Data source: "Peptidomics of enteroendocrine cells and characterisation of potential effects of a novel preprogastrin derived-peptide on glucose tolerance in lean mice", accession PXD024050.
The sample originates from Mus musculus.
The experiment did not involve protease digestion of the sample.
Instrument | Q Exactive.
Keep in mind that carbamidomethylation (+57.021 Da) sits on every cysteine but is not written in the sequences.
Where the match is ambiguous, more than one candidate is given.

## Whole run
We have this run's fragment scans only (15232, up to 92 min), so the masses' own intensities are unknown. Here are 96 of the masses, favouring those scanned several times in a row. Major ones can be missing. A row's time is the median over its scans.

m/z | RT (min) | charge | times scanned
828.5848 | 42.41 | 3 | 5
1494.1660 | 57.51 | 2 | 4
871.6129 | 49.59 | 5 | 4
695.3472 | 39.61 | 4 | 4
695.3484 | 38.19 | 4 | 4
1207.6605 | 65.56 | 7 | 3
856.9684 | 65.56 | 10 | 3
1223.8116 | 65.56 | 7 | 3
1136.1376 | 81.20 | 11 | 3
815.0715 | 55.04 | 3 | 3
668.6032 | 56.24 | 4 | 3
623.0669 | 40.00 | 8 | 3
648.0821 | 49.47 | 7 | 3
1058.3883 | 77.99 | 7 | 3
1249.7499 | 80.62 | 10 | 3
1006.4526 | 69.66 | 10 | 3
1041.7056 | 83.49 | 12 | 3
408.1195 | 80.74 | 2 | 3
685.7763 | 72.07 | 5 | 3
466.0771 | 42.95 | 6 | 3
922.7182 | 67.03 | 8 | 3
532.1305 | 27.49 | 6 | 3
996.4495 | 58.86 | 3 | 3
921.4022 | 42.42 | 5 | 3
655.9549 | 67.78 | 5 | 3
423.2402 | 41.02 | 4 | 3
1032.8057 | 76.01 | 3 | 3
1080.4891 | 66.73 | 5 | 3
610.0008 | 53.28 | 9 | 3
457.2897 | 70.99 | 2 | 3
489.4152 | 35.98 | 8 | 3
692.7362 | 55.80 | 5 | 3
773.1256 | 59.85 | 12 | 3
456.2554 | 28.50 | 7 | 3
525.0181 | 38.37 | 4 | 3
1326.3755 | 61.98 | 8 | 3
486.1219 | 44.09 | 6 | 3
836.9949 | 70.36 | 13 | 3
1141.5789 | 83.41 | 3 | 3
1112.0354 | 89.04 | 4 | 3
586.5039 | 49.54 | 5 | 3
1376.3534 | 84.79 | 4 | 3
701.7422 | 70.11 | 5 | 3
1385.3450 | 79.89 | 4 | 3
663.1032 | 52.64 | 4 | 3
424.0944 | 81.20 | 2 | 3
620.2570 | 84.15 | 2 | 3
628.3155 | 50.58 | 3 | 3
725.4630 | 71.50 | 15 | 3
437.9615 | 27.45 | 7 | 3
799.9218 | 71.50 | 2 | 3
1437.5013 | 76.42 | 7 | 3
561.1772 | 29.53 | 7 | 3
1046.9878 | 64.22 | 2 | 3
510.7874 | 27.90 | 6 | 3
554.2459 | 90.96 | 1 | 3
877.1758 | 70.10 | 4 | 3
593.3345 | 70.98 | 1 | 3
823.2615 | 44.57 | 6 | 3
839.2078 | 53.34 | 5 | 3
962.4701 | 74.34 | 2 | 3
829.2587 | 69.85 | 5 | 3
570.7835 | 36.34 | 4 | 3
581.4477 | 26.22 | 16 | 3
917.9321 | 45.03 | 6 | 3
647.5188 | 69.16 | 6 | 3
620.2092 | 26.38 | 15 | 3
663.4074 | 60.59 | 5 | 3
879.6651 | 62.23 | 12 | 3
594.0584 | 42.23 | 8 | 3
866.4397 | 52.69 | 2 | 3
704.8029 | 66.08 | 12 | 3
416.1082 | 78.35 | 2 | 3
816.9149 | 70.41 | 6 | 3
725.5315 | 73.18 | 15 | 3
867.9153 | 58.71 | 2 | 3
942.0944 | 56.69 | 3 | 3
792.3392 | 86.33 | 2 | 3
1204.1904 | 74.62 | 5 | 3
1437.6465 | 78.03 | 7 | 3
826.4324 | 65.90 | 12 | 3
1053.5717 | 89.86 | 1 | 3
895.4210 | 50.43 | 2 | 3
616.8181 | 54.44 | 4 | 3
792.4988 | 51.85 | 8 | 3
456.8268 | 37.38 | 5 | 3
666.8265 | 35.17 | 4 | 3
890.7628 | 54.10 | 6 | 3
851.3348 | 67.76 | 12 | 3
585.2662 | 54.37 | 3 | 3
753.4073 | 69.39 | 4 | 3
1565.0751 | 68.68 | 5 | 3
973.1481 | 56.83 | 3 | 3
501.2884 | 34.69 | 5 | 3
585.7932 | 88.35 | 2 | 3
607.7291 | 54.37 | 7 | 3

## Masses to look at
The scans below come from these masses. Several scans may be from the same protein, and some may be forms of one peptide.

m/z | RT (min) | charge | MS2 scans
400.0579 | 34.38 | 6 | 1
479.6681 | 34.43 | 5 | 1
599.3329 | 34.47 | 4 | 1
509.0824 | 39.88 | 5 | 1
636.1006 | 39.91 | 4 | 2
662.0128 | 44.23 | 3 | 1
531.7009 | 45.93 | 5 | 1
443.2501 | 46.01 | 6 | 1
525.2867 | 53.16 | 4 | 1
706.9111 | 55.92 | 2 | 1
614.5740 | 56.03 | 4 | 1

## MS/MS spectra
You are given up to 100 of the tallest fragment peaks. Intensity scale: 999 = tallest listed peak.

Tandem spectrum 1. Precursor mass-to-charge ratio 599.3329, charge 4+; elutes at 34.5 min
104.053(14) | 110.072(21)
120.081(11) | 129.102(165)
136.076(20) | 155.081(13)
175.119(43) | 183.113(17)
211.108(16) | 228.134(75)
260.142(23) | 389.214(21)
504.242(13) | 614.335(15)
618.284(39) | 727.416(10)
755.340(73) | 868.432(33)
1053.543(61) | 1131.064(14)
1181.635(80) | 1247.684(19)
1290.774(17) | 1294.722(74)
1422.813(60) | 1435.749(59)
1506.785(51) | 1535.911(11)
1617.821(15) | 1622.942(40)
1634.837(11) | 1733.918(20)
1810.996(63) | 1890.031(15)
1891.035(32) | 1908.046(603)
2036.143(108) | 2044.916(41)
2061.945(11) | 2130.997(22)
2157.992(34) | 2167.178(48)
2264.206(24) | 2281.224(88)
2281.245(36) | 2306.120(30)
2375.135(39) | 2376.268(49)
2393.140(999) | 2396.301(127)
Rank 1: LNMKPGMSLKIKGKIHNDVDR (high, 99%)
Marked peaks: y17 1908.046 | y18 2036.143 | y20 2281.224 | y10 1181.635 | b2 228.134 | y11 1294.722 | y6 755.340 | y16 1810.996 | y9 1053.543 | y12 1422.813 | y19 2167.178 | y1 175.119 | y14 1622.942 | y5 618.284 | y7 868.432 | y17-NH3 1891.035 | y20-NH3 2264.206 | int MK 260.142 | immonium H 110.072 | y3 389.214 | b2-NH3 211.108 | y17-H2O 1890.031 | int PGMSLK 614.335 | immonium M 104.053 | int PG 155.081 | y4 504.242 | y13 1535.911

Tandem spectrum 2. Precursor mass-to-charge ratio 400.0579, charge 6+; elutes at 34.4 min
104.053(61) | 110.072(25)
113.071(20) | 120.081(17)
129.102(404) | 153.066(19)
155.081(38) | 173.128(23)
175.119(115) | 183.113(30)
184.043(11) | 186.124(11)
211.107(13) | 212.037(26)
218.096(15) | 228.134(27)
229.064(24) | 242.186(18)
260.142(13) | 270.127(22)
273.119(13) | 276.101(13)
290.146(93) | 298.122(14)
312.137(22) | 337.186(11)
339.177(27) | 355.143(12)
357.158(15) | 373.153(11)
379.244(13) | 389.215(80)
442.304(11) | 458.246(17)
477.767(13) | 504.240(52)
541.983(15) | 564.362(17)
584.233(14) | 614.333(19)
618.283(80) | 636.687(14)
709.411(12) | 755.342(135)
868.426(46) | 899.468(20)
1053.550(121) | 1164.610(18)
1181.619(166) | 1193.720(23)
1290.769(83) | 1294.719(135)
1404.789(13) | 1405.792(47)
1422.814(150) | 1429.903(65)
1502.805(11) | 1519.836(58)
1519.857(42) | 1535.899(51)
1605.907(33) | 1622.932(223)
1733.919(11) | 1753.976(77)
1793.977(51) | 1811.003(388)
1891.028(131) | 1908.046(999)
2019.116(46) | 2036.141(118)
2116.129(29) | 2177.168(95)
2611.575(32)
Rank 1: PGMSLKIKGKIHNDVDRFLIN (fairly high, 90%)
Marked peaks: b12 1290.769 | y6++ 389.215 | immonium M 104.053 | b14 1519.836 | b2 155.081 | y2-H2O 228.134 | immonium H 110.072 | b6 614.333 | immonium F 120.081 | b7-H2O 709.411 | b4-H2O 355.143 | b4 373.153 | b14-NH3 1502.805 | b16 1733.919

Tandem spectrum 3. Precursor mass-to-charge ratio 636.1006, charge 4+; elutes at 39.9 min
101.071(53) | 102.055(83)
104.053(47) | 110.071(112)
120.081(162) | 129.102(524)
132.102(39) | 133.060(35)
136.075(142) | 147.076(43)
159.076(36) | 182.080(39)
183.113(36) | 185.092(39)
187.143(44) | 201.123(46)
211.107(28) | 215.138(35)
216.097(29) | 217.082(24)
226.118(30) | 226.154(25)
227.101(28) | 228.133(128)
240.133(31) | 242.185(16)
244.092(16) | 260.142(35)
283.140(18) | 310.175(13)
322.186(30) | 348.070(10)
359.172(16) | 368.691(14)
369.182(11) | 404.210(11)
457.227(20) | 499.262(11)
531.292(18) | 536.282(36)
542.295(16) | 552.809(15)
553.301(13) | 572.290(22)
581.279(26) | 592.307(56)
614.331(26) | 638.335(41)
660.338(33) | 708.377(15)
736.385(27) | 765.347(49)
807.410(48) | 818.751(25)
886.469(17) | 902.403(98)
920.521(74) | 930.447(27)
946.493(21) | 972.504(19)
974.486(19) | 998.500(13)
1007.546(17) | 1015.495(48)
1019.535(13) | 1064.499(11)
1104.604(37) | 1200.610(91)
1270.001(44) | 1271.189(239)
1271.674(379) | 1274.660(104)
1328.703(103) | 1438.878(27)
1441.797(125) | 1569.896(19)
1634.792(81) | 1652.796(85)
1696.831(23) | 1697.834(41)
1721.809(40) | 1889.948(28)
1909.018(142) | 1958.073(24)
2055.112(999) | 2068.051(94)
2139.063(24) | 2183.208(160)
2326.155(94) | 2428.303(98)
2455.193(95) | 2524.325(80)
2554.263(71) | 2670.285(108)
Relative to scan 1, this peptide measures about 147.07 Da heavier. Shared peaks include that scan's b2. Shifted by that mass: scan 1's y1 to 322.186 (y2 here), y3 to 536.282 (y4 here), y5 to 765.347 (y6 here), y6 to 902.403 (y7 here), y7 to 1015.495 (y8 here).
Rank 1: LNMKPGMSLKIKGKIHNDVDRF (high, 99%)
Marked peaks: y18 2055.112 | prec++ 1271.189 | immonium F 120.081 | y19 2183.208 | b2 228.133 | y12 1441.797 | immonium H 110.071 | y11 1328.703 | y7 902.403 | y21 2428.303 | y10 1200.610 | y10-NH3++ 592.307 | y6 765.347 | y8 1015.495 | immonium M 104.053 | y4 536.282 | y2 322.186 | b2-NH3 211.107 | int PGMSLK 614.331 | y17 1958.073 | y9++ 572.290 | y13 1569.896 | b9 972.504 | b10-NH3++ 542.295 | b3 359.172 | y18-NH3++ 1019.535

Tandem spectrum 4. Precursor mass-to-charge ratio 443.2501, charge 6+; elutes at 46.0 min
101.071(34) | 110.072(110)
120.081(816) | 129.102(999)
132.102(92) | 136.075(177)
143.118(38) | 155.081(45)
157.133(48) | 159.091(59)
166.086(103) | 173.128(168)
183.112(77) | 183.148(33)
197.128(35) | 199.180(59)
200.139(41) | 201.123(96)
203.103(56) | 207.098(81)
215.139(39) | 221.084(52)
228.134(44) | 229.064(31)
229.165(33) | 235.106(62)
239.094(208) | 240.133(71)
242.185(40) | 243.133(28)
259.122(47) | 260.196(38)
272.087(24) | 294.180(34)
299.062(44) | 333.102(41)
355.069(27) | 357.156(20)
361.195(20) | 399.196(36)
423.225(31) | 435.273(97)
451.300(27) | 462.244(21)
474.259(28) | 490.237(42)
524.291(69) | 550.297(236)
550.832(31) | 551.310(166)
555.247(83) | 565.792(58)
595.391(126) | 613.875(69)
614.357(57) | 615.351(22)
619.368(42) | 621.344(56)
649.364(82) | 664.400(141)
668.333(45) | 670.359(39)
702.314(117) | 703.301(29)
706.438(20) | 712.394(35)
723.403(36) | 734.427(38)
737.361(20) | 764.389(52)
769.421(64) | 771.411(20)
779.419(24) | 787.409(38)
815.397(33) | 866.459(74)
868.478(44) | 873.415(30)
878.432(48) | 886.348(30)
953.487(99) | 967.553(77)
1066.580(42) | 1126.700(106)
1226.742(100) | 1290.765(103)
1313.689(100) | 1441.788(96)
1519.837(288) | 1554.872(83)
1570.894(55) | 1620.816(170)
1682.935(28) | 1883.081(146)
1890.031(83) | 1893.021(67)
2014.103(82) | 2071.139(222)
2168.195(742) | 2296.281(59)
Against scan 3, this peptide measures about 113.08 Da heavier. The peaks in common include that scan's b2. Shifted by that mass: scan 3's y2 to 435.273 (y3 here), y4 to 649.364 (y5 here), y6 to 878.432 (y7 here), y10 to 1313.689 (y11 here), y11 to 1441.788 (y12 here).
Rank 1: LNMKPGMSLKIKGKIHNDVDRFL (high, 99%)
Marked peaks: immonium F 120.081 | y19 2168.195 | y4 550.297 | y18 2071.139 | y16 1883.081 | immonium H 110.072 | y11 1313.689 | y3 435.273 | y12 1441.788 | y1 132.102 | y13 1554.872 | y5 649.364 | y17 2014.103 | y13-NH3++ 769.421 | y20 2296.281 | y6 764.389 | y7 878.432 | b2 228.134 | a2 200.139 | y19+++ 723.403 | y12-H2O++ 712.394

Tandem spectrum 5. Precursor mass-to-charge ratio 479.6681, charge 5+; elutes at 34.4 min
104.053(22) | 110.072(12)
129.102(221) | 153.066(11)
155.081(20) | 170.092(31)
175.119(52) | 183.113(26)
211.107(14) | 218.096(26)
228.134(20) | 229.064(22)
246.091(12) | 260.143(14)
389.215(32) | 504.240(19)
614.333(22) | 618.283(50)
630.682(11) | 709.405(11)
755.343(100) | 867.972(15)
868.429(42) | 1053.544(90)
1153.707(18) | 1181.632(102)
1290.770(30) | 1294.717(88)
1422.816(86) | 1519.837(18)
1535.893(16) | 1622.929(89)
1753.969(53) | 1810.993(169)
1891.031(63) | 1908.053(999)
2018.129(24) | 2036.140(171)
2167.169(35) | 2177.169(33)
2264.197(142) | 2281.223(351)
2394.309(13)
Same neutral mass as scan 1, in a different charge state and at about the same time. Recurring here: that scan's y12, y13, y14, y16, y17, y18, y19 and y20.
Rank 1: LNMKPGMSLKIKGKIHNDVDR (high, 99%)
Marked peaks: y17 1908.053 | y20 2281.223 | y18 2036.140 | y16 1810.993 | y20-NH3 2264.197 | y10 1181.632 | y6 755.343 | y9 1053.544 | y14 1622.929 | y11 1294.717 | y12 1422.816 | y17-NH3 1891.031 | y15 1753.969 | y1 175.119 | y5 618.283 | y7 868.429 | y19 2167.169 | y3 389.215 | int NM-CO 218.096 | y18-H2O 2018.129 | immonium M 104.053 | int PGMSLK 614.333 | int PG 155.081 | b2 228.134 | y4 504.240 | y13 1535.893 | b2-NH3 211.107 | int MK 260.143 | prec 2394.309 | immonium H 110.072 | int NM 246.091

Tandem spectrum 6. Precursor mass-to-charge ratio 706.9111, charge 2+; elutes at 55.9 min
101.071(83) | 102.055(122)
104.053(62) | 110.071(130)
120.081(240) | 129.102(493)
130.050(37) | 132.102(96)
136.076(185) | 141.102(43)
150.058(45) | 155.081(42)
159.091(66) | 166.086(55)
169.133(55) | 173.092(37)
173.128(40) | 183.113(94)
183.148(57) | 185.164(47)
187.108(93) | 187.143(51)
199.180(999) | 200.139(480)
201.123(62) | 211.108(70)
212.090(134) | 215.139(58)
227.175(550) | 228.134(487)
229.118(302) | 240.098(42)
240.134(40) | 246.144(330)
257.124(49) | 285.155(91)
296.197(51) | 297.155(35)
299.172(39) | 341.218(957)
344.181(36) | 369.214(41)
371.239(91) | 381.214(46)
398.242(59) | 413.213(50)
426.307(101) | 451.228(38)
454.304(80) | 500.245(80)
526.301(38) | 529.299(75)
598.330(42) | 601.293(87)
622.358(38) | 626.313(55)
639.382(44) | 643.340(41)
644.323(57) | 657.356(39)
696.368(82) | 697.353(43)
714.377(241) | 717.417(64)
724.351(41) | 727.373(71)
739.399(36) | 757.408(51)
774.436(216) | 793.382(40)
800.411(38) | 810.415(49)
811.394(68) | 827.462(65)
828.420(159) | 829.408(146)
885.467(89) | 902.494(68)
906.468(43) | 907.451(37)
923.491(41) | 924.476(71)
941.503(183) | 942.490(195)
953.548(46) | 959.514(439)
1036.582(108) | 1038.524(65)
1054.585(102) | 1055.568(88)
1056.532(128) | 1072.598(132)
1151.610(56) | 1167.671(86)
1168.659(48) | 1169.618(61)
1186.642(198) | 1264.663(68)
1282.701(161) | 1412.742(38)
Rank 1: LINLGQGKETLNL (high, 99%)
Marked peaks: a2 199.180 | b3 341.218 | b2 227.175 | y2-H2O 228.134 | y9 959.514 | y2 246.144 | y2-NH3 229.118 | y7 774.436 | y11 1186.642 | y9-NH3 942.490 | y9-H2O 941.503 | y12-NH3 1282.701 | y10 1072.598 | immonium E 102.055 | b10-H2O 1036.582 | b10 1054.585 | a4 426.307 | y1 132.102 | int NLG 285.155 | y8-NH3 885.467 | y10-NH3 1055.568 | b11 1167.671 | immonium Q 101.071 | b4 454.304 | y8 902.494 | y6 717.417 | y11-NH3 1169.618 | int INLG 398.242 | int TL 215.139 | int TL-CO 187.143 | y7-NH3 757.408 | int NLGQ 413.213 | b9 953.548 | b6 639.382 | int LGQ 299.172 | b6-NH3 622.358 | int ETL 344.181

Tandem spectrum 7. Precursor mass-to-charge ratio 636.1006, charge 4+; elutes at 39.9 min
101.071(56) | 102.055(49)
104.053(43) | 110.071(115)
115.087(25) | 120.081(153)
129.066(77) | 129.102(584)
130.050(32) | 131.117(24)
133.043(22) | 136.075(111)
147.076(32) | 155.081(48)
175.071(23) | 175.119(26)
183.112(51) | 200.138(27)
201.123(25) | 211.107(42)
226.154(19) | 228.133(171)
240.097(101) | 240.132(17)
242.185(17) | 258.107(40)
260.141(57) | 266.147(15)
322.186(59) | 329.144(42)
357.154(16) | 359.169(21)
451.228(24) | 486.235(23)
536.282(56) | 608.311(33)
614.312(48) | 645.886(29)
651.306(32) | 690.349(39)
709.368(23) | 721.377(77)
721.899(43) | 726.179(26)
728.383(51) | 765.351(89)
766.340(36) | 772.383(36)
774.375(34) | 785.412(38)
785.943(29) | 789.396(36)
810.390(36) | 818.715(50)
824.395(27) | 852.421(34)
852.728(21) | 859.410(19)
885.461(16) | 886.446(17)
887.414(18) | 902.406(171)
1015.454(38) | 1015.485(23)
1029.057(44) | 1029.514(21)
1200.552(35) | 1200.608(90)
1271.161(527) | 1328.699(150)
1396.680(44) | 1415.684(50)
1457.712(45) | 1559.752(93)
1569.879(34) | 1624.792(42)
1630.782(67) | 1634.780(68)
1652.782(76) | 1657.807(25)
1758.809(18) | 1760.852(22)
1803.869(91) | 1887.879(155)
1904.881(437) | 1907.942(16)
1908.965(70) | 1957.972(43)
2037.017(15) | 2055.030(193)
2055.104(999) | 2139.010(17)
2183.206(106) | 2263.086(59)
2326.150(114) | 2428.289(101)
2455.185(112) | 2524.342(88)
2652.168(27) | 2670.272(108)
Same precursor as scan 3 and at about the same time. Recurring here: that scan's y7, y8, y10, y11, y13, y18, y19 and y21.
Rank 1: LNMKPGMSLKIKGKIHNDVDRF (high, 99%)
Marked peaks: y18 2055.104 | b2 228.133 | y7 902.406 | immonium F 120.081 | y11 1328.699 | immonium H 110.071 | y19 2183.206 | y21 2428.289 | y10 1200.608 | y6 765.351 | y2 322.186 | y4 536.282 | immonium M 104.053 | b2-NH3 211.107 | int NDV 329.144 | b7 772.383 | y13 1569.879 | y5 651.306 | a2 200.138 | y8 1015.485 | int PGMSL 486.235 | b3 359.169 | b8 859.410

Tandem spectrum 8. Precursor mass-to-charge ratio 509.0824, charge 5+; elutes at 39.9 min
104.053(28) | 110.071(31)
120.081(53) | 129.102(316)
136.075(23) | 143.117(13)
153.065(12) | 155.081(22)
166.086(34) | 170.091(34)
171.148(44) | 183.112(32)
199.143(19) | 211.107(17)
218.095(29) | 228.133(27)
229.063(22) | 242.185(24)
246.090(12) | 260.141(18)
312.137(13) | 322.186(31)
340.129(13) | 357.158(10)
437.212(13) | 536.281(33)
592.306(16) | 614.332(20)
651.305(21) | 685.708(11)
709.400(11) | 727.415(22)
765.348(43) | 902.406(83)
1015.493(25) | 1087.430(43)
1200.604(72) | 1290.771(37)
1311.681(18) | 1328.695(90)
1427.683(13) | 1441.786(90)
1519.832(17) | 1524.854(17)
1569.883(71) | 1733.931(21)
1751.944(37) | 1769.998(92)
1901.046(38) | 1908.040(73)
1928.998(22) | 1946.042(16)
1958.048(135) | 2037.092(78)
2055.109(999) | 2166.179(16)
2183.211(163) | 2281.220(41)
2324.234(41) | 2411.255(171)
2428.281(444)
The same neutral mass as scan 3, at another charge and at about the same time. Recurring here: that scan's y10, y11, y12, y13, y17, y18, y19 and y21.
Rank 1: LNMKPGMSLKIKGKIHNDVDRF (high, 99%)
Marked peaks: y18 2055.109 | y21 2428.281 | y21-NH3 2411.255 | y19 2183.211 | y17 1958.048 | y15 1769.998 | y11 1328.695 | y12 1441.786 | y7 902.406 | y18-H2O 2037.092 | y10 1200.604 | y13 1569.883 | immonium F 120.081 | y6 765.348 | y16 1901.046 | y1 166.086 | y4 536.281 | immonium H 110.071 | y2 322.186 | int NM-CO 218.095 | immonium M 104.053 | b2 228.133 | y8 1015.493 | int LK 242.185 | int PG 155.081 | y5 651.305 | int PGMSLK 614.332 | y11-NH3 1311.681 | int MK 260.141 | b2-NH3 211.107 | y19-NH3 2166.179 | y3 437.212 | int NM 246.090 | y18+++ 685.708

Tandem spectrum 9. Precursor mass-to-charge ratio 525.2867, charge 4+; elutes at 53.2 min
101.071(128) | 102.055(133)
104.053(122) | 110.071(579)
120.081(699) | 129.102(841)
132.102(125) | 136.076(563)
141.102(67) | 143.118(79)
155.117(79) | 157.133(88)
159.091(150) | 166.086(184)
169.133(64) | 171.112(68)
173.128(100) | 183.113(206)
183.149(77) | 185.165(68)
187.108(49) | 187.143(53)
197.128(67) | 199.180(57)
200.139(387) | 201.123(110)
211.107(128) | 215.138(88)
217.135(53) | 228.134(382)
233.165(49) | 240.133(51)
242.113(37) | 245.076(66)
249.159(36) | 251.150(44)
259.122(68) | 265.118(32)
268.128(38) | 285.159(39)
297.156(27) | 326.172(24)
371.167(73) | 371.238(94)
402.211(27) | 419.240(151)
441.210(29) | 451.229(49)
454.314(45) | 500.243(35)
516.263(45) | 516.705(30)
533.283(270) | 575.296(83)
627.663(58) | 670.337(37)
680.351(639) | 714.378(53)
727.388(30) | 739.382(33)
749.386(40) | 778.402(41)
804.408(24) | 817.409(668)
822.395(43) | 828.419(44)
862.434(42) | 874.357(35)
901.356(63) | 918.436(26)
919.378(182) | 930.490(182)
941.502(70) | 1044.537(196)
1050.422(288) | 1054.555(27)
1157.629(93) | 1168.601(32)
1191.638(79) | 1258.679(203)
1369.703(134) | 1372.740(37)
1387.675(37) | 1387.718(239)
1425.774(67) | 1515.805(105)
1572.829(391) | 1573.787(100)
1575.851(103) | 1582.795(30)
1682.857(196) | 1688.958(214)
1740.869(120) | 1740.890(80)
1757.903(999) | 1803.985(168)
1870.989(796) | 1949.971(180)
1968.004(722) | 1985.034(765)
Rank 1: INLGQGKETLNLHFNPRF (high, 99%)
Marked peaks: y15 1757.903 | y16 1870.989 | y17 1985.034 | y17-NH3 1968.004 | immonium F 120.081 | y6 817.409 | y5 680.351 | immonium H 110.071 | y13 1572.829 | a2 200.139 | b2 228.134 | y4 533.283 | y11 1387.718 | y10 1258.679 | y8 1044.537 | y1 166.086 | y7 930.490 | y3 419.240 | y11-H2O 1369.703 | immonium E 102.055 | immonium Q 101.071 | b2-NH3 211.107 | y12 1515.805 | y9 1157.629 | int TL 215.138 | y15-NH3 1740.890 | int LG-CO 143.118 | b9 941.502 | int LG 171.112 | int TL-H2O 197.128 | int TL-CO 187.143 | int LH 251.150 | y13-NH3++ 778.402 | y3-NH3 402.211

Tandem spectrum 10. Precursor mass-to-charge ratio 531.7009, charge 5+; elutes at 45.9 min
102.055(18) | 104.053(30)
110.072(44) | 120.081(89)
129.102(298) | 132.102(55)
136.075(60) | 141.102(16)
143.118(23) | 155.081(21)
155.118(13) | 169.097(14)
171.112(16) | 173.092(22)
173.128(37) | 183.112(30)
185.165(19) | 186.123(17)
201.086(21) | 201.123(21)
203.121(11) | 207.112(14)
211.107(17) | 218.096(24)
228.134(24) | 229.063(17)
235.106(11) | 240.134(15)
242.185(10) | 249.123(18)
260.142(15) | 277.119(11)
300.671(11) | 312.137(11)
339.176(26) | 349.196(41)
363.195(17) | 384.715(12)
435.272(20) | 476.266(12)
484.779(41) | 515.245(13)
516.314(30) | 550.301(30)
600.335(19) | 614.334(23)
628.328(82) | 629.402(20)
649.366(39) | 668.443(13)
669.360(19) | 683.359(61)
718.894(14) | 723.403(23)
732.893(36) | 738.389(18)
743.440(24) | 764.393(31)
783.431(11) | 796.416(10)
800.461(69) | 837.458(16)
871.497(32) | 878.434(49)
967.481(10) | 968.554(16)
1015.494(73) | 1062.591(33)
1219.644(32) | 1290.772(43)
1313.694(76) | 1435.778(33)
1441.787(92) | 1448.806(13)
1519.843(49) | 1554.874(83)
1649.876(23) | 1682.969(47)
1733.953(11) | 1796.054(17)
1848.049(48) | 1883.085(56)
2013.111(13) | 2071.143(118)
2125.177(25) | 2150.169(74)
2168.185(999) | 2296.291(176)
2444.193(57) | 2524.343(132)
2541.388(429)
Same neutral mass as scan 4, in a different charge state and at about the same time. Recurring here: scan 4's y11, y12, y13, y16, y18, y19, y19+++ and y20.
Rank 1: LNMKPGMSLKIKGKIHNDVDRFL (high, 99%)
Marked peaks: y19 2168.185 | y22 2541.388 | y20 2296.291 | y22-NH3 2524.343 | y18 2071.143 | y12 1441.787 | immonium F 120.081 | y13 1554.874 | y11 1313.694 | y19-H2O 2150.169 | y8 1015.494 | y16 1883.085 | y1 132.102 | y7 878.434 | y14 1682.969 | immonium H 110.072 | y5 649.366 | int SL-CO 173.128 | y6 764.393 | immonium M 104.053 | int SL-H2O 183.112 | y4 550.301 | b2 228.134 | int PGMSLK 614.334 | y19+++ 723.403 | int SL 201.123 | int PG 155.081 | y3 435.272 | b2-NH3 211.107 | int KG 186.123 | y15 1796.054 | int MK 260.142 | int LK 242.185

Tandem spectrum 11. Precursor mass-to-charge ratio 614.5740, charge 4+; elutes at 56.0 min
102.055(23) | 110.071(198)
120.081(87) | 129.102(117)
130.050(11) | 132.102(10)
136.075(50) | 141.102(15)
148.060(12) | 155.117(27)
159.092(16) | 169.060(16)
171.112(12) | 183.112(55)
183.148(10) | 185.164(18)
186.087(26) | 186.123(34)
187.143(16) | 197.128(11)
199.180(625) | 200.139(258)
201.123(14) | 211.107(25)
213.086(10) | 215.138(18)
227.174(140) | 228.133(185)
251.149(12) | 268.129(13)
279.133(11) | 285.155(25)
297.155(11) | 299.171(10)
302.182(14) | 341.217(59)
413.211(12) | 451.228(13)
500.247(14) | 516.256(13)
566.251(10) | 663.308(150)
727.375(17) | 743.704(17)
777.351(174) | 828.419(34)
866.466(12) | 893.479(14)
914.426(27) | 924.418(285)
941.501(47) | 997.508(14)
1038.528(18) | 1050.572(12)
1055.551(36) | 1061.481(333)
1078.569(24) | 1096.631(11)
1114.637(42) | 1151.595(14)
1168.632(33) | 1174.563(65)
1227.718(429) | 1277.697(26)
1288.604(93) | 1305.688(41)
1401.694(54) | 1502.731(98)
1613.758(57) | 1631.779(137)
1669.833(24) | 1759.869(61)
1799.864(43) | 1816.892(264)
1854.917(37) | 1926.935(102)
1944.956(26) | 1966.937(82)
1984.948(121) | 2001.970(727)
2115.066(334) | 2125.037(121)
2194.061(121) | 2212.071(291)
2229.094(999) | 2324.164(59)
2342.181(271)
Against scan 9, this peptide measures about 357.15 Da heavier. Moved by the same mass: scan 9's y6 to 1174.563 (y9 here), y8 to 1401.694 (y11 here), y15 to 2115.066 (y18 here), y17 to 2342.181 (y20 here).
Rank 1: LINLGQGKETLNLHFNPRFDE (high, 99%)
Marked peaks: y19 2229.094 | y17 2001.970 | a2 199.180 | y18 2115.066 | y8 1061.481 | y19-NH3 2212.071 | y7 924.418 | y20 2342.181 | y15 1816.892 | int IN-CO 200.139 | immonium H 110.071 | int IN 228.133 | y6 777.351 | y5 663.308 | b2 227.174 | y13 1631.779 | y17-NH3 1984.948 | y16-H2O 1926.935 | y12 1502.731 | y10 1288.604 | immonium F 120.081 | y9 1174.563 | y14 1759.869 | b3 341.217 | y20-H2O 2324.164 | y13-H2O 1613.758 | y11 1401.694 | y15-NH3 1799.864 | int GK 186.123 | y16 1944.956 | int GQ 186.087 | int NLG 285.155 | immonium E 102.055 | int TL 215.138 | y19+++ 743.704 | int TL-CO 187.143 | int PRFD 516.256 | int LH 251.149 | int NLGQ 413.211 | y1 148.060 | int LG 171.112 | int TL-H2O 197.128 | y1-H2O 130.050 | y4 566.251 | int LGQ 299.171

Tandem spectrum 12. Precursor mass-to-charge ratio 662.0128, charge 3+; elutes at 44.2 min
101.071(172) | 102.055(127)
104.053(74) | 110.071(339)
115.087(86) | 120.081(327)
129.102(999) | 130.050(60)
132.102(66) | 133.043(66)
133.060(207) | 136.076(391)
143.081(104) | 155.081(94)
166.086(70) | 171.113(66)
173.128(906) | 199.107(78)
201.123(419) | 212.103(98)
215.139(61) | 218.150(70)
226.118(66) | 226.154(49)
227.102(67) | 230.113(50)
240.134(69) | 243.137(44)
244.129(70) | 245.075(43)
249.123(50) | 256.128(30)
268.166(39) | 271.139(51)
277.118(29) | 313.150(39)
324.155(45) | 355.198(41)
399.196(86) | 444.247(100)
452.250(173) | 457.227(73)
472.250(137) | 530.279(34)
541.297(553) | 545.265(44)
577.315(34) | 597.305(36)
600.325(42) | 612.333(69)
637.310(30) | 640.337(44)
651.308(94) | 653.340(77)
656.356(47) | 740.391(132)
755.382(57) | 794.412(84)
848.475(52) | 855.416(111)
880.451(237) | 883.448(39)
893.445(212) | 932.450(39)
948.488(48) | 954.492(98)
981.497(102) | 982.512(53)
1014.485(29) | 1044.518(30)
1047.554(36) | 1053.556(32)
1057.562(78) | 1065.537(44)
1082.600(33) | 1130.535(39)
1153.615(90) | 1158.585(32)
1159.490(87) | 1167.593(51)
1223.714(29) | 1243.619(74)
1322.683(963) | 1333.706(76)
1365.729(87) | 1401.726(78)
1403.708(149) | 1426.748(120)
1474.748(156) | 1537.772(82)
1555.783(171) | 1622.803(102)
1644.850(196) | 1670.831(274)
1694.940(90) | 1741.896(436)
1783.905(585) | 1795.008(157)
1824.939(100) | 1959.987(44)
Rank 1: TVLDESSVAKVDGAAPPEKA (high, 99%)
Marked peaks: y14-NH3 1322.683 | a2 173.128 | y18 1783.905 | y5 541.297 | b2 201.123 | y17 1670.831 | int PPEK 452.250 | y16 1555.783 | y8 740.391 | immonium E 102.055 | y15 1426.748 | y9 855.416 | y4 444.247 | y10 954.492 | y12 1153.615 | y16-H2O 1537.772 | int VLDE 457.227 | y2 218.150 | int AAP 240.134 | y6 612.333 | int PPE 324.155 | y11-NH3 1065.537 | int PEK 355.198 | y18-H2O++ 883.448 | y12++ 577.315 | y11 1082.600

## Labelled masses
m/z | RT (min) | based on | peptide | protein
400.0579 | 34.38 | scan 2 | PGMSLKIKGKIHNDVDRFLIN | Lgals2
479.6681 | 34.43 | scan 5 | LNMKPGMSLKIKGKIHNDVDR | Lgals2
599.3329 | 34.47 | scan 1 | LNMKPGMSLKIKGKIHNDVDR | Lgals2
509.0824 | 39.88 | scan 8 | LNMKPGMSLKIKGKIHNDVDRF | Lgals2
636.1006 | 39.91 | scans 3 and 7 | LNMKPGMSLKIKGKIHNDVDRF | Lgals2
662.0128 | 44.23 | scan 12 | TVLDESSVAKVDGAAPPEKA | Adh7
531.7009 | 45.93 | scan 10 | LNMKPGMSLKIKGKIHNDVDRFL | Lgals2
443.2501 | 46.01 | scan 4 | LNMKPGMSLKIKGKIHNDVDRFL | Lgals2
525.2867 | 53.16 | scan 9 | INLGQGKETLNLHFNPRF | Lgals2
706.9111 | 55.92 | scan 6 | LINLGQGKETLNL | Lgals2
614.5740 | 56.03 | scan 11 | LINLGQGKETLNLHFNPRFDE | Lgals2

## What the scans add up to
- Scans 1, 2, 3, 4, 5, 6, 7, 8, 9, 10 and 11: 7 peptides of Galectin-2 (Lgals2, Q9CQW5). These scans cover residues 10-52 of its 130 residues.